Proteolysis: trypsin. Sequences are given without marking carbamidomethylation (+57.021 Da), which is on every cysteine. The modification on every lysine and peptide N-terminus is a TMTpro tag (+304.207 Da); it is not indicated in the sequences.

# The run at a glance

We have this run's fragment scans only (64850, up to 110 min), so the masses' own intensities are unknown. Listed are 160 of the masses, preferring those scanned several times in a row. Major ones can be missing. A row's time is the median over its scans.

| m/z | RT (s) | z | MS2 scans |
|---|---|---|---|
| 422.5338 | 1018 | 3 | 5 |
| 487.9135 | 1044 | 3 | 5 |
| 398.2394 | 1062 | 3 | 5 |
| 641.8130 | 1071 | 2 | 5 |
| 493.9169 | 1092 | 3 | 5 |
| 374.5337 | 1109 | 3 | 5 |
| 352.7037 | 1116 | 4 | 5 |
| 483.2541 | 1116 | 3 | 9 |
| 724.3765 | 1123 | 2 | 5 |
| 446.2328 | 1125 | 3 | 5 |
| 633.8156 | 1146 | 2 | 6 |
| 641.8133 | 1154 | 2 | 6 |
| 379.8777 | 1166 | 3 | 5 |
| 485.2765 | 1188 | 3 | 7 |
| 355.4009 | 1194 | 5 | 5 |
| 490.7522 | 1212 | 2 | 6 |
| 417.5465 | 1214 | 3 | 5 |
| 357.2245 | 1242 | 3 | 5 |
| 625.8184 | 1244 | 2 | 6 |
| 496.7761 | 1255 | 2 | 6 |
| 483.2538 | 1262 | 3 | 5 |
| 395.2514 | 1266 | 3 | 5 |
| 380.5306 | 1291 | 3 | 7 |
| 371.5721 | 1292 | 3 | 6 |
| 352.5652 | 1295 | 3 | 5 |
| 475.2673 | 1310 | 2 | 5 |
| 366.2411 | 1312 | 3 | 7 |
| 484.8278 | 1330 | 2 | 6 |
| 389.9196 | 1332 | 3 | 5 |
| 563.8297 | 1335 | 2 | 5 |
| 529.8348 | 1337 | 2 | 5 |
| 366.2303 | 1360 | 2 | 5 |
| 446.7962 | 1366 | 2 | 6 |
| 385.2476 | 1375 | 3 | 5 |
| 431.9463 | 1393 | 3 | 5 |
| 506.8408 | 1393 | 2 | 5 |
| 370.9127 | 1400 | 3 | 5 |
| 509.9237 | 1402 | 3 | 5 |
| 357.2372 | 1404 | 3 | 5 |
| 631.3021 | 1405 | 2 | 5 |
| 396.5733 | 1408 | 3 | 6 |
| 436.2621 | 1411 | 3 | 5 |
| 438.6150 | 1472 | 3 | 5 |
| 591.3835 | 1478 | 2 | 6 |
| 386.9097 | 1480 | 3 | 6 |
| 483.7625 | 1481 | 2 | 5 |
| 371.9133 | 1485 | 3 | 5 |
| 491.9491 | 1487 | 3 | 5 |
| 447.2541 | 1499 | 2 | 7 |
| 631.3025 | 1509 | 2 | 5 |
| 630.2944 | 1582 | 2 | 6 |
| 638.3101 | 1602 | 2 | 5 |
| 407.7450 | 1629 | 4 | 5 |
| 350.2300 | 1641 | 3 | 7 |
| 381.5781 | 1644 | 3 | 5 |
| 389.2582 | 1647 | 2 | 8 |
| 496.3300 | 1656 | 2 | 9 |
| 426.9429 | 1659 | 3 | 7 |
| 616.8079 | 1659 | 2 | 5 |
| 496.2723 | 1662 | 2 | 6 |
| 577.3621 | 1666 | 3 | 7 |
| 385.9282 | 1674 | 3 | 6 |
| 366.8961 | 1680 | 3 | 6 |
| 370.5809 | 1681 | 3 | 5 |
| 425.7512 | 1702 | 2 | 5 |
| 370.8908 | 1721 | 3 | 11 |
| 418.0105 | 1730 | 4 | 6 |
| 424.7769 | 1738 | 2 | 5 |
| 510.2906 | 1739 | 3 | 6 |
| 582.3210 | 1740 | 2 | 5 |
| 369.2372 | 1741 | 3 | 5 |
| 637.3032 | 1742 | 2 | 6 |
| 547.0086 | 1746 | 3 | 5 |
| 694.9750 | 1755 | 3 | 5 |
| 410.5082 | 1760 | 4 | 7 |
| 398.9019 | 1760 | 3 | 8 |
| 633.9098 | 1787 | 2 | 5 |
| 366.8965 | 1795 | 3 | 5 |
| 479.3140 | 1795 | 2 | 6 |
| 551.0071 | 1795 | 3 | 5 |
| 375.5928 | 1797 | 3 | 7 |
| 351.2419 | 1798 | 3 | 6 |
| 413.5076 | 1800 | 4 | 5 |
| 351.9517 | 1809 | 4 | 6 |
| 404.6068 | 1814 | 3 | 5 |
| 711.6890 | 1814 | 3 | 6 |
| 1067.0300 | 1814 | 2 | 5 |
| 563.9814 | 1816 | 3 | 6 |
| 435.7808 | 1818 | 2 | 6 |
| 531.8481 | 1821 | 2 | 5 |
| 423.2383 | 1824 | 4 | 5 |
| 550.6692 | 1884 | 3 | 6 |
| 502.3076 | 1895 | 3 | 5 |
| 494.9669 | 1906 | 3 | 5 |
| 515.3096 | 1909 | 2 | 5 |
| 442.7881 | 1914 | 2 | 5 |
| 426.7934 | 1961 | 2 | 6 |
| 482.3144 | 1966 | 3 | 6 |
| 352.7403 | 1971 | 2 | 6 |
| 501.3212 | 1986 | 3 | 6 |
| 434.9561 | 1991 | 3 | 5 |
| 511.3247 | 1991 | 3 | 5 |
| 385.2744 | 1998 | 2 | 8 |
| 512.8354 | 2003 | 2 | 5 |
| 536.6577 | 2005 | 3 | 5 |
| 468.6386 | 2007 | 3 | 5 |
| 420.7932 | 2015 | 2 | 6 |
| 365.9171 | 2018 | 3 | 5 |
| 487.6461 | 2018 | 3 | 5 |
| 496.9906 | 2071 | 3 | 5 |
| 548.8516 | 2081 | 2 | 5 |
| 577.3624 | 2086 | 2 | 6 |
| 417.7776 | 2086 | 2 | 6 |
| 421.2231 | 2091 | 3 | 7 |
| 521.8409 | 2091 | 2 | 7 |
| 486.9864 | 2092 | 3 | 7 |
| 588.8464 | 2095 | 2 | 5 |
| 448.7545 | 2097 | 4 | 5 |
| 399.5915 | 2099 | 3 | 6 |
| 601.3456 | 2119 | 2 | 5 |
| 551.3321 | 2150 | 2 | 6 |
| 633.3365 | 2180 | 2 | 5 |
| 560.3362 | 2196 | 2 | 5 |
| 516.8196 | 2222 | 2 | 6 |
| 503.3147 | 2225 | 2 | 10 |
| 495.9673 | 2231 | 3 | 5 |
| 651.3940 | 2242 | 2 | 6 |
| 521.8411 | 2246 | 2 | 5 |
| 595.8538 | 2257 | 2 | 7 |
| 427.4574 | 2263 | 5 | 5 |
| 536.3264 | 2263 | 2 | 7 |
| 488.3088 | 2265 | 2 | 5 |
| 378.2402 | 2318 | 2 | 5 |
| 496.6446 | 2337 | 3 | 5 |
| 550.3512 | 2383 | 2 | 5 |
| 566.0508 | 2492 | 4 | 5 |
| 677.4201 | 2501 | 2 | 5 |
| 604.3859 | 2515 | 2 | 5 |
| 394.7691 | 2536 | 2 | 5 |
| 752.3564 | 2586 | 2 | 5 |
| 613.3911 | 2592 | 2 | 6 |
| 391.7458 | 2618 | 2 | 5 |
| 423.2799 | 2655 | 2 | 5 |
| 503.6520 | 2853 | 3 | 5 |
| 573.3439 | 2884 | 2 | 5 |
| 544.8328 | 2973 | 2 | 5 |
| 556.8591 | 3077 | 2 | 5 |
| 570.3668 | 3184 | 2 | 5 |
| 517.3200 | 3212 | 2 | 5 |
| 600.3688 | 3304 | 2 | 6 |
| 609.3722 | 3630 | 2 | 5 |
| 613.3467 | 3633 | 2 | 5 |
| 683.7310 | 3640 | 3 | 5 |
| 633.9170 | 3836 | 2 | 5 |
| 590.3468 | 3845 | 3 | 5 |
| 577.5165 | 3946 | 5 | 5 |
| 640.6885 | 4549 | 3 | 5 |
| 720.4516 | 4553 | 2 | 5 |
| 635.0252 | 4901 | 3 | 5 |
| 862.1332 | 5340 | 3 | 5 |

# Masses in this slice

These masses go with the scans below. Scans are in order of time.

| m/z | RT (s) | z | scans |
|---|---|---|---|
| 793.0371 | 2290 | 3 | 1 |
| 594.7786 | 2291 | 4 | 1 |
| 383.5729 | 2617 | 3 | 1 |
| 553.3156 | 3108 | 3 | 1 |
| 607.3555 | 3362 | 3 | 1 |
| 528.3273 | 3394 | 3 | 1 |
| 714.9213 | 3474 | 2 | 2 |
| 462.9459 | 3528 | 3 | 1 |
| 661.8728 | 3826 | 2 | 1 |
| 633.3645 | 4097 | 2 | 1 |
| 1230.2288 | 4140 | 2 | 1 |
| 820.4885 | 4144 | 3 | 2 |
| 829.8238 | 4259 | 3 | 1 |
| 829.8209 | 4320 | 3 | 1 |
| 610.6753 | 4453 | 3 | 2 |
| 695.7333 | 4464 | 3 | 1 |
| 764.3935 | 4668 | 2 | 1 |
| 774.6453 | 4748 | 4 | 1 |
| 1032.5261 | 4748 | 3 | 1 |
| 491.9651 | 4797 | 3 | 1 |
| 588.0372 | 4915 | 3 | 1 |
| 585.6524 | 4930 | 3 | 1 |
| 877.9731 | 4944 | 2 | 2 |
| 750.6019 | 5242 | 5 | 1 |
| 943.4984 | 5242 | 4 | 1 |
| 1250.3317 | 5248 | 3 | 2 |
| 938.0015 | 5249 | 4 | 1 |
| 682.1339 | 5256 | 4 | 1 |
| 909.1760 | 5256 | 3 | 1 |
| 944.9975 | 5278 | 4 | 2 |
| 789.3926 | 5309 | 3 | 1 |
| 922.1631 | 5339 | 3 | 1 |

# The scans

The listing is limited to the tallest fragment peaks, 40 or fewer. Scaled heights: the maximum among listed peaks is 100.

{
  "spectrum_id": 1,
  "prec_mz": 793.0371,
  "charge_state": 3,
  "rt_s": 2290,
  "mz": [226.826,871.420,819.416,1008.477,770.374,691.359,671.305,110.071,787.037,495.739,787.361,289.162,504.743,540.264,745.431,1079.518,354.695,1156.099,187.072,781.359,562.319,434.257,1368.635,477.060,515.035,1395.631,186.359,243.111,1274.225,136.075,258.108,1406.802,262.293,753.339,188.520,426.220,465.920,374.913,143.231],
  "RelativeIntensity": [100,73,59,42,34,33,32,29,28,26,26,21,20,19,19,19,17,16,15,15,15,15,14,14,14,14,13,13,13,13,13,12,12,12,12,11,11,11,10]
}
Assigned peaks: {"289.162": "y2", "426.220": "y3", "540.264": "y4", "671.305": "y5", "770.374": "y6", "871.420": "y7", "1008.477": "y8", "504.743": "y8^2", "1079.518": "y9", "434.257": "b1", "562.319": "b2", "691.359": "b3", "819.416": "b4", "1368.635": "b9", "753.339": "b10^2", "495.739": "y8-H2O^2", "187.072": "int GE", "258.108": "int QE", "110.071": "imm(H)", "136.075": "imm(Y)"}
Candidates:
1. EQEQYGEEAHTVMNHNR via the M+1 peak 0.99

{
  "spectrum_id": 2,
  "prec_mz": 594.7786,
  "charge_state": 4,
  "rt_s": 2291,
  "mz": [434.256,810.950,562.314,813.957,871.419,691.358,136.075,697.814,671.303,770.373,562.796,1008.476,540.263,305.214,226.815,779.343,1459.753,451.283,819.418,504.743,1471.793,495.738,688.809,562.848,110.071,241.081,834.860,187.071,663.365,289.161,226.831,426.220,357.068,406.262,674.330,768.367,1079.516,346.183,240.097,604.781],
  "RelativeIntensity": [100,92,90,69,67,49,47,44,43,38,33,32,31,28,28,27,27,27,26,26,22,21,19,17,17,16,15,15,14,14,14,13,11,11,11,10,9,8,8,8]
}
Assigned peaks: {"289.161": "y2", "426.220": "y3", "540.263": "y4", "671.303": "y5", "770.373": "y6", "871.419": "y7", "1008.476": "y8", "504.743": "y8^2", "1079.516": "y9", "604.781": "y10^2", "697.814": "y12^2", "779.343": "y13^2", "434.256": "b1", "562.314": "b2", "691.358": "b3", "819.418": "b4", "495.738": "y8-H2O^2", "688.809": "y12-H2O^2", "834.860": "y14-NH3^2", "674.330": "b3-NH3", "406.262": "a1", "663.365": "a3", "187.071": "int GE", "110.071": "imm(H)", "136.075": "imm(Y)", "305.214": "whole tag"}
Candidates:
1. EQEQYGEEAHTVMNHNR 0.99

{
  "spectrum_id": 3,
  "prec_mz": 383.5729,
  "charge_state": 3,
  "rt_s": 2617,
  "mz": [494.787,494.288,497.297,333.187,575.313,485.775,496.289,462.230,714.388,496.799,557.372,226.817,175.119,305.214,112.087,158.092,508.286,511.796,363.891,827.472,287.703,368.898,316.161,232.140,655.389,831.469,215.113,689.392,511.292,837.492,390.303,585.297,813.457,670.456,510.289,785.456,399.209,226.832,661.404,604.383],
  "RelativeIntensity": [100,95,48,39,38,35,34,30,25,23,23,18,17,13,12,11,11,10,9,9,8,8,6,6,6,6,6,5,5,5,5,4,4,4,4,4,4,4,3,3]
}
Assigned peaks: {"175.119": "y1", "232.140": "y2", "333.187": "y3", "462.230": "y4", "575.313": "y5", "287.703": "b2^2", "158.092": "y1-NH3", "215.113": "y2-NH3", "316.161": "y3-NH3", "714.388": "y6-NH3", "557.372": "b2-NH3", "670.456": "b3-NH3", "390.303": "a1", "112.087": "imm(R-NH3)", "305.214": "whole tag"}
Candidates:
1. LRLETGR 0.98

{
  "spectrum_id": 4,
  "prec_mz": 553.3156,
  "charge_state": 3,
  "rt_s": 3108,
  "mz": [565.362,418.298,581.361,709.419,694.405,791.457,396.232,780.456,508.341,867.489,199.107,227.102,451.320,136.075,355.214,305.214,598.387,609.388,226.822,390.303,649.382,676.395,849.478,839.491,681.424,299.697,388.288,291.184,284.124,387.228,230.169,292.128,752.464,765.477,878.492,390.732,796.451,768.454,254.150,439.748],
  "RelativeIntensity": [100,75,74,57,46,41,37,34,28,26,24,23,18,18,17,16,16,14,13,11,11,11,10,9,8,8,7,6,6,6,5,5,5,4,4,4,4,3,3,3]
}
Assigned peaks: {"451.320": "y1", "508.341": "y2", "565.362": "y3", "694.405": "y4", "791.457": "y5", "396.232": "y5^2", "878.492": "y6", "439.748": "y6^2", "418.298": "b1", "581.361": "b2", "709.419": "b3", "780.456": "b4", "867.489": "b5", "676.395": "y4-H2O", "387.228": "y5-H2O^2", "849.478": "b5-H2O", "390.303": "a1", "681.424": "a3", "752.464": "a4", "839.491": "a5", "199.107": "int PE-CO", "227.102": "int PE", "284.124": "int PEG", "292.128": "int YQ", "136.075": "imm(Y)", "305.214": "whole tag"}
Candidates:
1. LYQASPEGGK 0.99

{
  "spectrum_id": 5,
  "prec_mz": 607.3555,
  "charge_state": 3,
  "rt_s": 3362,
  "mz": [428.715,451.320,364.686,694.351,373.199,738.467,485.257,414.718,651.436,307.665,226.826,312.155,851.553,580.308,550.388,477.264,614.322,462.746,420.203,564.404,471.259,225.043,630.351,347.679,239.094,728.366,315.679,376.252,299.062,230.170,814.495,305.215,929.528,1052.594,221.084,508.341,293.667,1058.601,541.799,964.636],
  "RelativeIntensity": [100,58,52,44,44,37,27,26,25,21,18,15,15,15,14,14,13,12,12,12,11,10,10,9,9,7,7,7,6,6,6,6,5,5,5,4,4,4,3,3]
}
Assigned peaks: {"451.320": "y1", "564.404": "y2", "651.436": "y3", "738.467": "y4", "851.553": "y5", "964.636": "y6", "477.264": "b2", "614.322": "b3", "307.665": "b3^2", "728.366": "b4", "364.686": "b4^2", "428.715": "b5^2", "485.257": "b6^2", "541.799": "b7^2", "420.203": "b5-NH3^2", "305.215": "whole tag"}
Candidates:
1. GDHNQLISSIK 0.99
Probably co-isolated: AGM(ox)NPVDYTVK (3+, m/z 607.00): y2 550.388, b3 580.308, b4 694.351, y4 814.495, y5 929.528

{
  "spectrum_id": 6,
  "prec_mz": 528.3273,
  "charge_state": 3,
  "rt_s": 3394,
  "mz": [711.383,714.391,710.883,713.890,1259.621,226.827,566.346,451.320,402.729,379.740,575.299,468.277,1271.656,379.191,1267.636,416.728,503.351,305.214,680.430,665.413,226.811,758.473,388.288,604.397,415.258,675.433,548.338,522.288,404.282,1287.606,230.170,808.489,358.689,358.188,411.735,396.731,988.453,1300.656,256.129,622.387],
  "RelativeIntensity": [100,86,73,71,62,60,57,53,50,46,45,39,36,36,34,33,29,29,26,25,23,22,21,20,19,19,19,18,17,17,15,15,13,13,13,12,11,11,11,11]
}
Assigned peaks: {"451.320": "y1", "566.346": "y2", "665.413": "y3", "404.282": "b1", "503.351": "b2", "604.397": "b3", "675.433": "b4", "548.338": "y2-H2O", "758.473": "b5-H2O", "305.214": "whole tag"}
Candidates:
1. VVTATAAVDK 0.99

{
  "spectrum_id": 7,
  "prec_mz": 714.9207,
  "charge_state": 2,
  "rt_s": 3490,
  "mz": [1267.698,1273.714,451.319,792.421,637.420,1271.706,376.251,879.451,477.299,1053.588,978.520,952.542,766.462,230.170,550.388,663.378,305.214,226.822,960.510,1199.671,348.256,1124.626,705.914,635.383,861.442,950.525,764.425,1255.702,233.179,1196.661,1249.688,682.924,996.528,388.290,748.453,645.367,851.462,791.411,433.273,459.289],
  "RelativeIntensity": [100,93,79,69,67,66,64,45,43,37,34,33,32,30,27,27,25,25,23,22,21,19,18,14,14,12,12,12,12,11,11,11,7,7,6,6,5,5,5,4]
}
Assigned peaks: {"451.319": "y1", "550.388": "y2", "637.420": "y3", "766.462": "y4", "952.542": "y5", "1053.588": "y6", "376.251": "b1", "477.299": "b2", "663.378": "b3", "792.421": "b4", "879.451": "b5", "978.520": "b6", "748.453": "y4-H2O", "459.289": "b2-H2O", "645.367": "b3-H2O", "861.442": "b5-H2O", "960.510": "b6-H2O", "348.256": "a1", "635.383": "a3", "764.425": "a4", "851.462": "a5", "950.525": "a6", "705.914": "precursor-H2O^2", "305.214": "whole tag"}
Candidates:
1. ATWESVK 0.99

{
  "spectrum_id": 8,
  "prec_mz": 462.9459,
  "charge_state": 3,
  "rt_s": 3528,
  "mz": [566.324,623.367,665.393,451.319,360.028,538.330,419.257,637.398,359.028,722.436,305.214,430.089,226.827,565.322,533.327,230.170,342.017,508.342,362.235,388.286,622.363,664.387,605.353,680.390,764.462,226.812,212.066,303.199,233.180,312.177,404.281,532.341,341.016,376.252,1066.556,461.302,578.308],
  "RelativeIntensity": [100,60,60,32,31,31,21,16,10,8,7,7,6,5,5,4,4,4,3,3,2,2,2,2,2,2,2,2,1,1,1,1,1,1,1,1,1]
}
Assigned peaks: {"451.319": "y1", "623.367": "y3", "722.436": "y4", "362.235": "b1", "419.257": "b2", "566.324": "b3", "665.393": "b4", "764.462": "b5", "605.353": "y3-H2O", "538.330": "a3", "637.398": "a4", "305.214": "whole tag"}
Candidates:
1. GGFVVGDK 0.99

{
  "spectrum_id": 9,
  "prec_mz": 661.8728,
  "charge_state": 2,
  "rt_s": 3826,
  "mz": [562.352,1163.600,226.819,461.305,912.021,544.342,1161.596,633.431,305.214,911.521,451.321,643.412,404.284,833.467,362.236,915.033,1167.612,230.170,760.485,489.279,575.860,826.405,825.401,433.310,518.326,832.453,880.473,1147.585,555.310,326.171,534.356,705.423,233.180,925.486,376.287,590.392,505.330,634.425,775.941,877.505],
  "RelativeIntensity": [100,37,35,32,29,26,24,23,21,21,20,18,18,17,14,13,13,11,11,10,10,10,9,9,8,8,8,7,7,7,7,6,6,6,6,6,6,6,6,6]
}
Assigned peaks: {"489.279": "y5", "832.453": "y8", "705.423": "b3", "305.214": "whole tag"}
Candidates:
1. WTLEASGVR 0.90

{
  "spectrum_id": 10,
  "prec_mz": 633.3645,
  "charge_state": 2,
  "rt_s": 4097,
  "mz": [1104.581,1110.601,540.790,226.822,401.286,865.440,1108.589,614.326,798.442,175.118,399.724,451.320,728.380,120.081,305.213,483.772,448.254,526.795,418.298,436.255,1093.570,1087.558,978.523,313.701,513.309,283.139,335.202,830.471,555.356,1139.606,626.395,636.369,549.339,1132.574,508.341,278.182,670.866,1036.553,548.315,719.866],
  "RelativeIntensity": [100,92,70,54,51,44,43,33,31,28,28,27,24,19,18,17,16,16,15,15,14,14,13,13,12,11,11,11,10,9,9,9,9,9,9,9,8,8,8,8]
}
Assigned peaks: {"175.118": "y1", "401.286": "y3", "830.471": "y7", "436.255": "b1", "549.339": "b2", "636.369": "b3", "865.440": "b5", "978.523": "b6", "305.213": "whole tag"}
Candidates:
1. MLSNDILR 0.99

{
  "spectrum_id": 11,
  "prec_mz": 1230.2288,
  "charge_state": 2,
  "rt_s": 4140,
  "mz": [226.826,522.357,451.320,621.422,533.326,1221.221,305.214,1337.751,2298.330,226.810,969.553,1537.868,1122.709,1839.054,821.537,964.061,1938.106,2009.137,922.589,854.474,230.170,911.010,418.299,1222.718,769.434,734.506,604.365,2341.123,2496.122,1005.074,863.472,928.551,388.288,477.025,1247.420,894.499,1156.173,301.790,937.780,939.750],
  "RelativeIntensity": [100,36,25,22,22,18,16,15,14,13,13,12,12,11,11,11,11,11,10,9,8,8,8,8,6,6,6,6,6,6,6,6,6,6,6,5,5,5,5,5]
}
Assigned peaks: {"451.320": "y1", "522.357": "y2", "621.422": "y3", "734.506": "y4", "821.537": "y5", "922.589": "y6", "1122.709": "y8", "928.551": "y12^2", "964.061": "y13^2", "418.299": "b1", "533.326": "b2", "604.365": "b3", "1222.718": "b6", "1337.751": "b7", "1537.868": "b9", "769.434": "b9^2", "863.472": "b11^2", "1839.054": "b12", "1938.106": "b13", "969.553": "b13^2", "2009.137": "b14", "1005.074": "b14^2", "854.474": "b11-H2O^2", "911.010": "b12-H2O^2", "1221.221": "precursor-H2O^2", "305.214": "whole tag"}
Candidates:
1. LDAGEKDTVTSIVAK 0.99

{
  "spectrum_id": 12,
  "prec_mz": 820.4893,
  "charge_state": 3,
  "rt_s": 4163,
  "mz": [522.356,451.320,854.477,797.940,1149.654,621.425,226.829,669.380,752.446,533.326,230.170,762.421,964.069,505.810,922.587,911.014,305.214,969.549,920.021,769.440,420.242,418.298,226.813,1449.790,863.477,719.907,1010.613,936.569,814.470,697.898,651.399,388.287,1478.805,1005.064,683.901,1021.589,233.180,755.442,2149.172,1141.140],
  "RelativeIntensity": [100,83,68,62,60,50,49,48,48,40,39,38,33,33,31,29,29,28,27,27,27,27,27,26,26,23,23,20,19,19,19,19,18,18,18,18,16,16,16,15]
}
The same neutral mass as scan 11, in a different charge state and at about the same time. Recurring here: that scan's b9^2, b11^2, b13^2, y1, y2, y3, y6 and y13^2.
Assigned peaks: {"451.320": "y1", "522.356": "y2", "621.425": "y3", "922.587": "y6", "964.069": "y13^2", "1021.589": "y14^2", "418.298": "b1", "533.326": "b2", "669.380": "b7^2", "719.907": "b8^2", "769.440": "b9^2", "863.477": "b11^2", "920.021": "b12^2", "969.549": "b13^2", "854.477": "b11-H2O^2", "911.014": "b12-H2O^2", "305.214": "whole tag"}
Candidates:
1. LDAGEKDTVTSIVAK 0.99
Probably co-isolated: DTGKPTWEALTEAK (3+, m/z 820.47): y3 651.399, y4 752.446, y6 936.569, b4 1010.613, y10 1449.790

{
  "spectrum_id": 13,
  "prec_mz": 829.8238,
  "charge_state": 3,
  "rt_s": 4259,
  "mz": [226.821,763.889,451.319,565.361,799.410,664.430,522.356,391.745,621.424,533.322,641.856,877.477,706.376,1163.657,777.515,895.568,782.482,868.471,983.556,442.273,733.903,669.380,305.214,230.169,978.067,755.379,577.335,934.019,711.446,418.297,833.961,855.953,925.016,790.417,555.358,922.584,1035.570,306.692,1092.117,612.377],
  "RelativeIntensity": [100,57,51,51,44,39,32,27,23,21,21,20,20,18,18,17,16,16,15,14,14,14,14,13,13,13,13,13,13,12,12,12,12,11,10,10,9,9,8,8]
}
Relative to scan 12, the neutral mass is about 28.00 Da heavier. The peaks in common include that scan's b1, b2, b7^2, y1, y2, y3 and y6. Moved by the same mass, divided by the ion's charge: scan 12's b8^2 to 733.903, b11^2 to 877.477, b12^2 to 934.019, b13^2 to 983.556, y13^2 to 978.067.
Assigned peaks: {"451.319": "y1", "522.356": "y2", "621.424": "y3", "922.584": "y6", "978.067": "y13^2", "1035.570": "y14^2", "418.297": "b1", "533.322": "b2", "790.417": "b5", "669.380": "b7^2", "733.903": "b8^2", "833.961": "b10^2", "877.477": "b11^2", "934.019": "b12^2", "983.556": "b13^2", "868.471": "b11-H2O^2", "925.016": "b12-H2O^2", "305.214": "whole tag"}
Candidates:
1. LDAGEKDT(fo)VTSIVAK 0.90

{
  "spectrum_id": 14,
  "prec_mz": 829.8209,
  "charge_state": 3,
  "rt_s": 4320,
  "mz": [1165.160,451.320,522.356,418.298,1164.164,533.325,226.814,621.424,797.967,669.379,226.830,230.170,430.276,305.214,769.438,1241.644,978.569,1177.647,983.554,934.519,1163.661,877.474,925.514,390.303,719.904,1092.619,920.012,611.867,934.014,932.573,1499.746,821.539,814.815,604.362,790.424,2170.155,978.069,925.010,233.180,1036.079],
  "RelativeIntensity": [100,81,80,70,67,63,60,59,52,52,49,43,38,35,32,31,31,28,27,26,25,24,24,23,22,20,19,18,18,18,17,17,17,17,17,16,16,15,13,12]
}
Same precursor as scan 13. A modification may sit on another residue here, which would move the fragments between the two sites. Recurring here: scan 13's b7^2, b11^2, b12^2, b13^2, y1, y2, y3 and y13^2.
Assigned peaks: {"451.320": "y1", "522.356": "y2", "621.424": "y3", "821.539": "y5", "978.069": "y13^2", "418.298": "b1", "533.325": "b2", "604.362": "b3", "790.424": "b5", "611.867": "b6^2", "669.379": "b7^2", "719.904": "b8^2", "769.438": "b9^2", "877.474": "b11^2", "934.014": "b12^2", "983.554": "b13^2", "932.573": "y6-H2O", "925.010": "b12-H2O^2", "390.303": "a1", "305.214": "whole tag", "925.514": "b12-H2O^2 M+1", "934.519": "b12^2 M+1", "978.569": "y13^2 M+1"}
Candidates:
1. LDAGEKDTVT(fo)SIVAK 0.90

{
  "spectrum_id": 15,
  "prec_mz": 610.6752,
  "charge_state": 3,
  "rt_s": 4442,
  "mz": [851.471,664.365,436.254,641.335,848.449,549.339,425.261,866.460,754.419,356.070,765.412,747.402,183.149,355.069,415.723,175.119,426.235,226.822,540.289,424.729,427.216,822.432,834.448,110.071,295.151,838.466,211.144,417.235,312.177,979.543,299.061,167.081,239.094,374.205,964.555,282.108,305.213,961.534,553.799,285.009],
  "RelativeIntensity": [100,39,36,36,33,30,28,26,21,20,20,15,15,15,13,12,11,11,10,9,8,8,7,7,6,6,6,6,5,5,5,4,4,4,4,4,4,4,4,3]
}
Assigned peaks: {"175.119": "y1", "312.177": "y2", "425.261": "y3", "540.289": "y4", "641.335": "y5", "754.419": "y6", "851.471": "y7", "426.235": "y7^2", "964.555": "y8", "436.254": "b1", "549.339": "b2", "664.365": "b3", "765.412": "b4", "866.460": "b5", "979.543": "b6", "295.151": "y2-NH3", "834.448": "y7-NH3", "417.235": "y7-H2O^2", "747.402": "b4-H2O", "848.449": "b5-H2O", "961.534": "b6-H2O", "838.466": "a5", "183.149": "int LP-CO", "211.144": "int LP", "427.216": "int PLTD", "110.071": "imm(H)", "305.213": "whole tag"}
Candidates:
1. MIDTTLPLTDIHR 0.99

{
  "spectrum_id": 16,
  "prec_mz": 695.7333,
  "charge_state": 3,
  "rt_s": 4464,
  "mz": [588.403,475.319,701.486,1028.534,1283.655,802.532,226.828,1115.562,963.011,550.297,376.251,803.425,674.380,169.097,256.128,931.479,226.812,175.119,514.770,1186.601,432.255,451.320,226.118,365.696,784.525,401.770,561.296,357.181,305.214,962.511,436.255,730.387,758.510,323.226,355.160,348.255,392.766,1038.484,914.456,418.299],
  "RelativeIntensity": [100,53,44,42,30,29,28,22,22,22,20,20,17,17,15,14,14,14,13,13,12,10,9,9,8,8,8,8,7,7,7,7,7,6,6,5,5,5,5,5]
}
Assigned peaks: {"175.119": "y1", "432.255": "y4", "561.296": "y5", "674.380": "y6", "803.425": "y7", "931.479": "y8", "1028.534": "y9", "514.770": "y9^2", "1115.562": "y10", "1186.601": "y11", "1283.655": "y12", "376.251": "b1", "475.319": "b2", "588.403": "b3", "701.486": "b4", "802.532": "b5", "914.456": "y8-NH3", "784.525": "b5-H2O", "348.255": "a1", "169.097": "int PA", "226.118": "int PQ", "256.128": "int PAS", "355.160": "int PQE", "305.214": "whole tag"}
Candidates:
1. AVLITPASPQELETGVR 0.99

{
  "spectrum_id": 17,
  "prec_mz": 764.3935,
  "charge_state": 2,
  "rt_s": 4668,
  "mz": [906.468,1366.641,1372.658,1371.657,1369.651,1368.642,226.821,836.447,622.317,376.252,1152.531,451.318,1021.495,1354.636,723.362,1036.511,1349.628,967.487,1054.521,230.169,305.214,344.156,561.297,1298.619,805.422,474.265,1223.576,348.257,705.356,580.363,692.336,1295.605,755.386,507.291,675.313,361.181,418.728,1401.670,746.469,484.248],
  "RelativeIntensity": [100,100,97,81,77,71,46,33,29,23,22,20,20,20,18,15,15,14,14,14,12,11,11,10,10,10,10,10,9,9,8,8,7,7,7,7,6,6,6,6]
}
Assigned peaks: {"361.181": "y3", "474.265": "y4", "561.297": "y5", "692.336": "y6", "805.422": "y7", "906.468": "y8", "1021.495": "y9", "1152.531": "y10", "376.252": "b1", "507.291": "b2", "622.317": "b3", "723.362": "b4", "836.447": "b5", "967.487": "b6", "1054.521": "b7", "344.156": "y3-NH3", "675.313": "y6-NH3", "705.356": "b4-H2O", "1036.511": "b7-H2O", "348.257": "a1", "755.386": "precursor-H2O^2", "305.214": "whole tag"}
Candidates:
1. AMDTLMSLGER 0.99

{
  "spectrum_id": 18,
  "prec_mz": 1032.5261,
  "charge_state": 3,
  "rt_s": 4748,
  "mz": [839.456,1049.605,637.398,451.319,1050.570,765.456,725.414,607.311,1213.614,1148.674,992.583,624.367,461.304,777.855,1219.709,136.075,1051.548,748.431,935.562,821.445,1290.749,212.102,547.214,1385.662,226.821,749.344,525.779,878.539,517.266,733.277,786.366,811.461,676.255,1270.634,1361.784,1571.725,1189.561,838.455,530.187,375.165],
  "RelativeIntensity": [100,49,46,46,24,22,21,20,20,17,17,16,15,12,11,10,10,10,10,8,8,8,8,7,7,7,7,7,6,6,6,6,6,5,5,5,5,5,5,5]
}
Assigned peaks: {"451.319": "y1", "637.398": "y2", "765.456": "y3", "878.539": "y4", "935.562": "y5", "992.583": "y6", "1049.605": "y7", "1148.674": "y8", "1219.709": "y9", "1290.749": "y10", "1361.784": "y11", "461.304": "b2", "624.367": "b3", "725.414": "b4", "839.456": "b5", "1213.614": "b8", "1270.634": "b9", "1385.662": "b10", "1571.725": "b12", "748.431": "y3-NH3", "821.445": "b5-H2O", "811.461": "a5", "212.102": "int NP", "375.165": "int PNY", "547.214": "int PNYGD", "676.255": "int PNYGDE", "136.075": "imm(Y)"}
Candidates:
1. GVYTNPNYGDEGYAAAVGGGLQWK 0.99

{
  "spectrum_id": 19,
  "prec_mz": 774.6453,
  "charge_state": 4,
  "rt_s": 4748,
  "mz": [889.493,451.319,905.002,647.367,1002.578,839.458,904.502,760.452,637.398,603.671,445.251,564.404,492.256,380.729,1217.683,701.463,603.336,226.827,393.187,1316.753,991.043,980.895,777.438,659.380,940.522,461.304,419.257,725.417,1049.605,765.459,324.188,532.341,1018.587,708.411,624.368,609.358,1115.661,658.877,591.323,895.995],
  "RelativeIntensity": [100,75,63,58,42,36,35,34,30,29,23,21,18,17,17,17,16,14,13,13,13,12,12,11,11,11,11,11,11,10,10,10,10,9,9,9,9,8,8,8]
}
Same neutral mass as scan 18, at another charge and at about the same time. Recurring here: that scan's b2, b3, b4, b5, y1, y2, y3 and y7.
Assigned peaks: {"451.319": "y1", "637.398": "y2", "765.459": "y3", "1049.605": "y7", "461.304": "b2", "624.368": "b3", "725.417": "b4", "839.458": "b5"}
Candidates:
1. GVYTNPNYGDEGYAAAVGGGLQWK 0.90
Probably co-isolated: NIDIELITAPGTHVVAQTTDHIK (4+, m/z 774.44): b2 532.341, y2 564.404, b3 647.367, y3 701.463, b4 760.452, b5 889.493, b6 1002.578, y6 1018.587, b7 1115.661, y8 1217.683, y9 1316.753

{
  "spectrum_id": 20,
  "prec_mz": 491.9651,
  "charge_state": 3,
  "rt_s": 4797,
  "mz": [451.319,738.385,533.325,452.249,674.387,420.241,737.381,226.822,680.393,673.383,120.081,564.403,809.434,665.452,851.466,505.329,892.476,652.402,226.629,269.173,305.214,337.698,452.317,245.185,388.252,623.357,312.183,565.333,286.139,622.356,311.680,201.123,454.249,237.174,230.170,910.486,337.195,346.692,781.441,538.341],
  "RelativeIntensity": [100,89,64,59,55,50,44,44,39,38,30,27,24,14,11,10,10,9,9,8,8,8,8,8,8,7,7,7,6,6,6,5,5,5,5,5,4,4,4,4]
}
Assigned peaks: {"451.319": "y1", "564.403": "y2", "665.452": "y3", "420.241": "b1", "533.325": "b2", "680.393": "b3", "809.434": "b4", "910.486": "b5", "892.476": "b5-H2O", "505.329": "a2", "652.402": "a3", "781.441": "a4", "120.081": "imm(F)", "305.214": "whole tag"}
Candidates:
1. DLFETLK 0.99

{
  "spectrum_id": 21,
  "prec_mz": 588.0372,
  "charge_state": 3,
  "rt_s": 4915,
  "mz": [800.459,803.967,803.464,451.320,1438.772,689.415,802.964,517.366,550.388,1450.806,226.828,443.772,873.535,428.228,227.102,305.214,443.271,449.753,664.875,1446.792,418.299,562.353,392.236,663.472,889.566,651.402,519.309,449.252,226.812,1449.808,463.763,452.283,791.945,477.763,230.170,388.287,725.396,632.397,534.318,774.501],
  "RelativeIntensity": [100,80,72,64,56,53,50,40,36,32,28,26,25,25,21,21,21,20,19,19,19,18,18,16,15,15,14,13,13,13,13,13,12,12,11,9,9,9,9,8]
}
Assigned peaks: {"451.320": "y1", "550.388": "y2", "663.472": "y3", "889.566": "y5", "519.309": "b2", "632.397": "b3", "689.415": "b4", "873.535": "b6", "774.501": "y4-H2O", "305.214": "whole tag"}
Candidates:
1. DVIGLAPEIVK 0.99

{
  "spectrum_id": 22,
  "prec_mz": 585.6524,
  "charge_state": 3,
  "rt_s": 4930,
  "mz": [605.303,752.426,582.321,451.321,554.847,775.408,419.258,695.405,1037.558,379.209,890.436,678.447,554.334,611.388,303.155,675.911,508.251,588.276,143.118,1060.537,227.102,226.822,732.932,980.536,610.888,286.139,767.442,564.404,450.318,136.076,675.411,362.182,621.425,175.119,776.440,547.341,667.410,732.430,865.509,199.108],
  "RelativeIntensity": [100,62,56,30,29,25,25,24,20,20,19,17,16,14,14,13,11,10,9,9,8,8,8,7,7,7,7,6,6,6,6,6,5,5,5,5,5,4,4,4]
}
Assigned peaks: {"175.119": "y1", "379.209": "y3", "508.251": "y4", "605.303": "y5", "303.155": "y5^2", "775.408": "y7", "890.436": "y8", "1060.537": "y10", "419.258": "b1", "582.321": "b2", "695.405": "b3", "752.426": "b4", "865.509": "b5", "980.536": "b6", "1037.558": "b7", "362.182": "y3-NH3", "588.276": "y5-NH3", "667.410": "a3", "199.108": "int PE-CO", "227.102": "int PE", "286.139": "int GID", "136.076": "imm(Y)"}
Candidates:
1. NYLGIDGIPEFGR 0.99

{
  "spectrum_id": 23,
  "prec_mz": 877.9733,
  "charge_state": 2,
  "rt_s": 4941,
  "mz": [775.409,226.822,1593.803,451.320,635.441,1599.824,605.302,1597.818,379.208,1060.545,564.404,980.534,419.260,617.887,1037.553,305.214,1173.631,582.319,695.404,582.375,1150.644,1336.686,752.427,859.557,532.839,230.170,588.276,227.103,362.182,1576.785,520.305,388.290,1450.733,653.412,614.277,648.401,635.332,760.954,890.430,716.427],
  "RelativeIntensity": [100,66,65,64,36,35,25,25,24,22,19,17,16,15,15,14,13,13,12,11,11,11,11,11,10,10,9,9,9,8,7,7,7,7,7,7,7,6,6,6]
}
The same neutral mass as scan 22, in a different charge state and at about the same time. The peaks in common include scan 22's b4, b6, b7, y3, y5, y7, y8 and y10.
Assigned peaks: {"379.208": "y3", "605.302": "y5", "775.409": "y7", "890.430": "y8", "1060.545": "y10", "1173.631": "y11", "1336.686": "y12", "419.260": "b1", "582.319": "b2", "695.404": "b3", "752.427": "b4", "980.534": "b6", "1037.553": "b7", "1150.644": "b8", "362.182": "y3-NH3", "588.276": "y5-NH3", "227.103": "int PE", "305.214": "whole tag"}
Candidates:
1. NYLGIDGIPEFGR 0.99

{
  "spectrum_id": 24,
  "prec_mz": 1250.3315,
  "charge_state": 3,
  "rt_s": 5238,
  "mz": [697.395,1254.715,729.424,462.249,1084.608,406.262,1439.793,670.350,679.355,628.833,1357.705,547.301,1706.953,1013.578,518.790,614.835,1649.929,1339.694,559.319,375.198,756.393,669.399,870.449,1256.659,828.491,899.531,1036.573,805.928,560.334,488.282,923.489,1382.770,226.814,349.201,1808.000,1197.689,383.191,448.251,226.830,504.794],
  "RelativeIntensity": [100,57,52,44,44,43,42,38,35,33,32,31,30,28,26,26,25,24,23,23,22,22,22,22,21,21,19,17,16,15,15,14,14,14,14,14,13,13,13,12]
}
Assigned peaks: {"375.198": "y3", "488.282": "y4", "559.319": "y5", "729.424": "y7", "828.491": "y8", "899.531": "y9", "1013.578": "y10", "1084.608": "y11", "1197.689": "y12", "1254.715": "y13", "1382.770": "y14", "1439.793": "y15", "1649.929": "y17", "1706.953": "y18", "1808.000": "y19", "406.262": "b1", "560.334": "b3", "697.395": "b4", "349.201": "b4^2", "923.489": "b6", "462.249": "b6^2", "1036.573": "b7", "518.790": "b7^2", "547.301": "b8^2", "1256.659": "b9", "628.833": "b9^2", "1357.705": "b10", "679.355": "b10^2", "756.393": "b12^2", "805.928": "b13^2", "870.449": "b14^2", "1339.694": "b10-H2O", "670.350": "b10-H2O^2", "669.399": "a4", "383.191": "int PGVE"}
Candidates:
1. TPGHPEIGYTPGVETTTGPLGQGLANAVGLAIAER 0.99

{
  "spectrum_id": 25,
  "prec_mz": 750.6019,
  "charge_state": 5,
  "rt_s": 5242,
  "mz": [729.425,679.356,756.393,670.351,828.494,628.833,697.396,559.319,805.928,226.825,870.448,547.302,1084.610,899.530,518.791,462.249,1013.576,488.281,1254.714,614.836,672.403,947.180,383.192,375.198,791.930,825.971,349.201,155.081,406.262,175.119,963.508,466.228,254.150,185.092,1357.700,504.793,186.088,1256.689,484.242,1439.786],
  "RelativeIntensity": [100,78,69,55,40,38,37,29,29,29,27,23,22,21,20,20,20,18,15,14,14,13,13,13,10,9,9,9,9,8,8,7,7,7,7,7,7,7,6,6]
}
The same neutral mass as scan 24, in a different charge state and at about the same time. Recurring here: scan 24's y5, y7, y8, y9, y10, y11, y13 and y15.
Assigned peaks: {"175.119": "y1", "375.198": "y3", "488.281": "y4", "559.319": "y5", "672.403": "y6", "729.425": "y7", "828.494": "y8", "899.530": "y9", "1013.576": "y10", "1084.610": "y11", "1254.714": "y13", "1439.786": "y15", "406.262": "b1", "697.396": "b4", "349.201": "b4^2", "462.249": "b6^2", "518.791": "b7^2", "547.302": "b8^2", "628.833": "b9^2", "1357.700": "b10", "679.356": "b10^2", "756.393": "b12^2", "805.928": "b13^2", "870.448": "b14^2", "670.351": "b10-H2O^2", "155.081": "int PG", "186.088": "int GQ", "254.150": "int PGV", "383.192": "int PGVE", "484.242": "int PGVET"}
Candidates:
1. TPGHPEIGYTPGVETTTGPLGQGLANAVGLAIAER 0.99

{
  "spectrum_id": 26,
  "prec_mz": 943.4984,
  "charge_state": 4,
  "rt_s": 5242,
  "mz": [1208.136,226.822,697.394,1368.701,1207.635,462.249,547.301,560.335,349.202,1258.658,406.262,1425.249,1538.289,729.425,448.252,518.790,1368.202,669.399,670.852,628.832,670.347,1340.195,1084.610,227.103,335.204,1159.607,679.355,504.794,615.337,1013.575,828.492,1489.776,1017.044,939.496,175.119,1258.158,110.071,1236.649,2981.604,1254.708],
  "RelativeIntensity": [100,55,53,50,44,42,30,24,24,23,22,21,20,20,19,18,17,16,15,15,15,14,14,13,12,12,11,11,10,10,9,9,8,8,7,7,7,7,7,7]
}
Assigned peaks: {"175.119": "y1", "729.425": "y7", "828.492": "y8", "1013.575": "y10", "1084.610": "y11", "1254.708": "y13", "1207.635": "y25^2", "1258.158": "y26^2", "1368.202": "y28^2", "406.262": "b1", "560.335": "b3", "697.394": "b4", "349.202": "b4^2", "462.249": "b6^2", "518.790": "b7^2", "547.301": "b8^2", "628.832": "b9^2", "679.355": "b10^2", "670.347": "b10-H2O^2", "669.399": "a4", "227.103": "int PE", "110.071": "imm(H)", "670.852": "b10-H2O^2 M+1", "1208.136": "y25^2 M+1", "1368.701": "y28^2 M+1"}
Candidates:
1. TPGHPEIGYTPGVETTTGPLGQGLANAVGLAIAER, carrying a sodium ion in place of a proton (+21.982 Da) at an undetermined site 0.40
2. something else 0.60

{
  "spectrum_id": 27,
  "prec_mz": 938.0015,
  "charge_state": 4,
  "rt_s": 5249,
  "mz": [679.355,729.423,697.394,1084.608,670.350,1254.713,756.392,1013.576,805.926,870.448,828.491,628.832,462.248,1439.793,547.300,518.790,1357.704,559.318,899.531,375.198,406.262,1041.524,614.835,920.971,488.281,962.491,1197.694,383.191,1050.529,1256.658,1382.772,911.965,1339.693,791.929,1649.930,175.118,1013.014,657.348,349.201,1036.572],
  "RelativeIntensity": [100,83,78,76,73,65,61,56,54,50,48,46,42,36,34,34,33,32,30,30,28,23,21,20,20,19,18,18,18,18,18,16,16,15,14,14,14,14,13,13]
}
The same neutral mass as scan 25, at another charge and at about the same time. Shared peaks include that scan's y5, y7, y8, y9, y10, y11, y13 and y15.
Assigned peaks: {"175.118": "y1", "375.198": "y3", "488.281": "y4", "559.318": "y5", "729.423": "y7", "828.491": "y8", "899.531": "y9", "1013.576": "y10", "1084.608": "y11", "1197.694": "y12", "1254.713": "y13", "1382.772": "y14", "1439.793": "y15", "1649.930": "y17", "406.262": "b1", "697.394": "b4", "349.201": "b4^2", "462.248": "b6^2", "1036.572": "b7", "518.790": "b7^2", "547.300": "b8^2", "1256.658": "b9", "628.832": "b9^2", "1357.704": "b10", "679.355": "b10^2", "756.392": "b12^2", "805.926": "b13^2", "870.448": "b14^2", "920.971": "b15^2", "1050.529": "b18^2", "1339.693": "b10-H2O", "670.350": "b10-H2O^2", "911.965": "b15-H2O^2", "962.491": "b16-H2O^2", "1013.014": "b17-H2O^2", "1041.524": "b18-H2O^2", "383.191": "int PGVE"}
Candidates:
1. TPGHPEIGYTPGVETTTGPLGQGLANAVGLAIAER 0.99

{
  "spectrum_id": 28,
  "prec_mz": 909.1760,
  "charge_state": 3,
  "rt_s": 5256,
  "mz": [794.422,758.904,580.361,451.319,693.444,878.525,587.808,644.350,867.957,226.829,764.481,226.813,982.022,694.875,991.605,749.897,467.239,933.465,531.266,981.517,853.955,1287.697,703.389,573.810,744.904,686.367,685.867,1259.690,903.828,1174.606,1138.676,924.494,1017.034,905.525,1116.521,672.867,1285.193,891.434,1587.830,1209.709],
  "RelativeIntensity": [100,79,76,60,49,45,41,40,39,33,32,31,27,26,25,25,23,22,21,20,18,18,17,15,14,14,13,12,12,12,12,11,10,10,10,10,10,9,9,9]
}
Assigned peaks: {"451.319": "y1", "580.361": "y2", "693.444": "y3", "764.481": "y4", "878.525": "y5", "991.605": "y6", "1138.676": "y7", "1209.709": "y8", "933.465": "b5", "467.239": "b5^2", "531.266": "b6^2", "1174.606": "b7", "587.808": "b7^2", "1287.697": "b8", "644.350": "b8^2", "694.875": "b9^2", "758.904": "b10^2", "1587.830": "b11", "794.422": "b11^2", "867.957": "b12^2", "924.494": "b13^2", "981.517": "b14^2", "1017.034": "b15^2", "685.867": "b9-H2O^2", "686.367": "b9-NH3^2", "749.897": "b10-H2O^2", "1259.690": "a8", "982.022": "b14^2 M+1"}
Candidates:
1. DRNQDQLITQAFLNAIEK 0.99

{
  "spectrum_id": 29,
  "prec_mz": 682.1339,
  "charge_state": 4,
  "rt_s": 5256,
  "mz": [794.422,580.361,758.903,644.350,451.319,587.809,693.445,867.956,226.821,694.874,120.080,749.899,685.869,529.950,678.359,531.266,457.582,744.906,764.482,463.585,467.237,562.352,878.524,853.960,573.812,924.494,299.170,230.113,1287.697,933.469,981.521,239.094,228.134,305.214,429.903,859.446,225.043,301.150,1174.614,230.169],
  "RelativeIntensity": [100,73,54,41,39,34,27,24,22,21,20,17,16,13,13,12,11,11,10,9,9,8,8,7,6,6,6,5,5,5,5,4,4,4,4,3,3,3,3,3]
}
Same neutral mass as scan 28, at another charge and at about the same time. Shared peaks include scan 28's b12^2, b13^2, b14^2, y1, y2, y3, y4 and y5.
Assigned peaks: {"451.319": "y1", "580.361": "y2", "693.445": "y3", "764.482": "y4", "878.524": "y5", "933.469": "b5", "467.237": "b5^2", "531.266": "b6^2", "1174.614": "b7", "587.809": "b7^2", "1287.697": "b8", "644.350": "b8^2", "694.874": "b9^2", "758.903": "b10^2", "794.422": "b11^2", "867.956": "b12^2", "924.494": "b13^2", "981.521": "b14^2", "562.352": "y2-H2O", "685.869": "b9-H2O^2", "749.899": "b10-H2O^2", "859.446": "b12-NH3^2", "228.134": "int LN", "230.113": "int TQ", "299.170": "int LNA", "301.150": "int TQA", "120.080": "imm(F)", "305.214": "whole tag"}
Candidates:
1. DRNQDQLITQAFLNAIEK 0.99

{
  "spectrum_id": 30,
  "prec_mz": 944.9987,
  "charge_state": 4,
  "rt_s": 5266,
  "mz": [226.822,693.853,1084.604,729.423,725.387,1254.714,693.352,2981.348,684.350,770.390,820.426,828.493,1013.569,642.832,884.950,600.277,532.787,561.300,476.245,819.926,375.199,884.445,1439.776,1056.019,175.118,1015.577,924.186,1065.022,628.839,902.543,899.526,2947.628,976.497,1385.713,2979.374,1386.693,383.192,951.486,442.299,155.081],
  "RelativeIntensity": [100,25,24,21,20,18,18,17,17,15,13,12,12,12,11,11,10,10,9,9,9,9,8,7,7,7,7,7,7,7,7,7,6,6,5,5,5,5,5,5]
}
Compared with scan 27, this peptide measures about 27.99 Da heavier. The peaks in common include scan 27's y3, y7, y8, y9, y10, y11, y13 and y15. Moved by the same mass, divided by the ion's charge: scan 27's b4 to 725.387, b6^2 to 476.245, b7^2 to 532.787, b8^2 to 561.300, b9^2 to 642.832.
Assigned peaks: {"175.118": "y1", "375.199": "y3", "729.423": "y7", "828.493": "y8", "899.526": "y9", "1013.569": "y10", "1084.604": "y11", "1254.714": "y13", "1439.776": "y15", "725.387": "b4", "951.486": "b6", "476.245": "b6^2", "532.787": "b7^2", "561.300": "b8^2", "642.832": "b9^2", "1385.713": "b10", "693.352": "b10^2", "770.390": "b12^2", "819.926": "b13^2", "884.445": "b14^2", "684.350": "b10-H2O^2", "976.497": "b16-H2O^2", "155.081": "int PG", "383.192": "int PGVE", "693.853": "b10^2 M+1", "820.426": "b13^2 M+1", "884.950": "b14^2 M+1"}
Candidates:
1. T(fo)PGHPEIGYTPGVETTTGPLGQGLANAVGLAIAER 0.85
2. something else 0.15

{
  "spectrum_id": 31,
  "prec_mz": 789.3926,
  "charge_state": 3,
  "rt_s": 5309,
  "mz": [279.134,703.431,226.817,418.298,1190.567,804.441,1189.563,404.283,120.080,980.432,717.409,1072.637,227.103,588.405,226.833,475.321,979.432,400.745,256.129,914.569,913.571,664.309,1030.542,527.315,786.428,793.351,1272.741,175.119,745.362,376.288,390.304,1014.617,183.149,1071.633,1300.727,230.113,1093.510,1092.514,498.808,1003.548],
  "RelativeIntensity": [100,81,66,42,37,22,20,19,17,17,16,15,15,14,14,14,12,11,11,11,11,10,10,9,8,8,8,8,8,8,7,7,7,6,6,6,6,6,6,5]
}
Assigned peaks: {"175.119": "y1", "664.309": "y4", "793.351": "y5", "979.432": "y6", "1092.514": "y7", "1189.563": "y8", "418.298": "b1", "717.409": "b4", "804.441": "b5", "1030.542": "b7", "786.428": "b5-H2O", "390.304": "a1", "120.080": "imm(F)", "1093.510": "y7 M+1"}
Candidates:
1. LPSDSPEFPLWEYYYR 0.99

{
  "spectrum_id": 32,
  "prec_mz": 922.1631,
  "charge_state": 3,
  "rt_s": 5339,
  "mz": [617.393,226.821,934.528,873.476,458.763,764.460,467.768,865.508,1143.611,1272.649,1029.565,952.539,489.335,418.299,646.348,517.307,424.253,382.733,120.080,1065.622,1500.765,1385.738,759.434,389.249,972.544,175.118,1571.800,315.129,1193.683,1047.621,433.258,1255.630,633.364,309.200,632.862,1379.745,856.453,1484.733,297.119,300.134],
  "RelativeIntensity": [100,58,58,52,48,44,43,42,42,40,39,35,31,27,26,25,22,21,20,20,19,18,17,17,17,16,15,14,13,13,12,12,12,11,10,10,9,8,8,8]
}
Assigned peaks: {"175.118": "y1", "389.249": "y3", "517.307": "y4", "646.348": "y5", "759.434": "y6", "873.476": "y7", "972.544": "y8", "1029.565": "y9", "1143.611": "y10", "1272.649": "y11", "1385.738": "y12", "1500.765": "y13", "1571.800": "y14", "418.299": "b1", "489.335": "b2", "617.393": "b3", "764.460": "b4", "865.508": "b5", "952.539": "b6", "1065.622": "b7", "1193.683": "b8", "1379.745": "b10", "856.453": "y7-NH3", "1255.630": "y11-NH3", "934.528": "b6-H2O", "1047.621": "b7-H2O", "315.129": "int QAD", "120.080": "imm(F)"}
Candidates:
1. LAQFTSLQADLENGVNLEQTIR 0.99

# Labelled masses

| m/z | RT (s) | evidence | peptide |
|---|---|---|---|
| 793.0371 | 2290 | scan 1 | EQEQYGEEAHTVMNHNR via the M+1 peak |
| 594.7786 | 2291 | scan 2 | EQEQYGEEAHTVMNHNR |
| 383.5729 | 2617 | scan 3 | LRLETGR |
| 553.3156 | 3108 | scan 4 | LYQASPEGGK |
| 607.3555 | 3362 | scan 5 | GDHNQLISSIK |
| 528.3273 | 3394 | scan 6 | VVTATAAVDK |
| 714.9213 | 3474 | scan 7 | ATWESVK |
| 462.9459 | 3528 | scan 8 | GGFVVGDK |
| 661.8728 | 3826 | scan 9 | WTLEASGVR |
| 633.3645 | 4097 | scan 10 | MLSNDILR |
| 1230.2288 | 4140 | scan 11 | LDAGEKDTVTSIVAK |
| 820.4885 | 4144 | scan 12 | LDAGEKDTVTSIVAK |
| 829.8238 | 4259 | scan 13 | LDAGEKDT(fo)VTSIVAK |
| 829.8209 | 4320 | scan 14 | LDAGEKDTVT(fo)SIVAK |
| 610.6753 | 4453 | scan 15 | MIDTTLPLTDIHR |
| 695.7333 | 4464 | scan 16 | AVLITPASPQELETGVR |
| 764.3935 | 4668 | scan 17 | AMDTLMSLGER |
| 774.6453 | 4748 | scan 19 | GVYTNPNYGDEGYAAAVGGGLQWK |
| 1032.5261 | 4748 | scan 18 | GVYTNPNYGDEGYAAAVGGGLQWK |
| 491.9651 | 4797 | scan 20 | DLFETLK |
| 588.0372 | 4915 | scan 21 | DVIGLAPEIVK |
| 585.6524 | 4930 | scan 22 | NYLGIDGIPEFGR |
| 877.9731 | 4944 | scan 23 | NYLGIDGIPEFGR |
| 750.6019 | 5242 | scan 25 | TPGHPEIGYTPGVETTTGPLGQGLANAVGLAIAER |
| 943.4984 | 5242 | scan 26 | TPGHPEIGYTPGVETTTGPLGQGLANAVGLAIAER + a sodium ion in place of a proton (+21.982 Da) (site open) (only a guess) |
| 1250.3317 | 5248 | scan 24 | TPGHPEIGYTPGVETTTGPLGQGLANAVGLAIAER |
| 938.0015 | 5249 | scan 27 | TPGHPEIGYTPGVETTTGPLGQGLANAVGLAIAER |
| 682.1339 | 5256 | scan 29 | DRNQDQLITQAFLNAIEK |
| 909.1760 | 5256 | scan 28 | DRNQDQLITQAFLNAIEK |
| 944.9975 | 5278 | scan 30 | T(fo)PGHPEIGYTPGVETTTGPLGQGLANAVGLAIAER |
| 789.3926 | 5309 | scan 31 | LPSDSPEFPLWEYYYR |
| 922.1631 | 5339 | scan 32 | LAQFTSLQADLENGVNLEQTIR |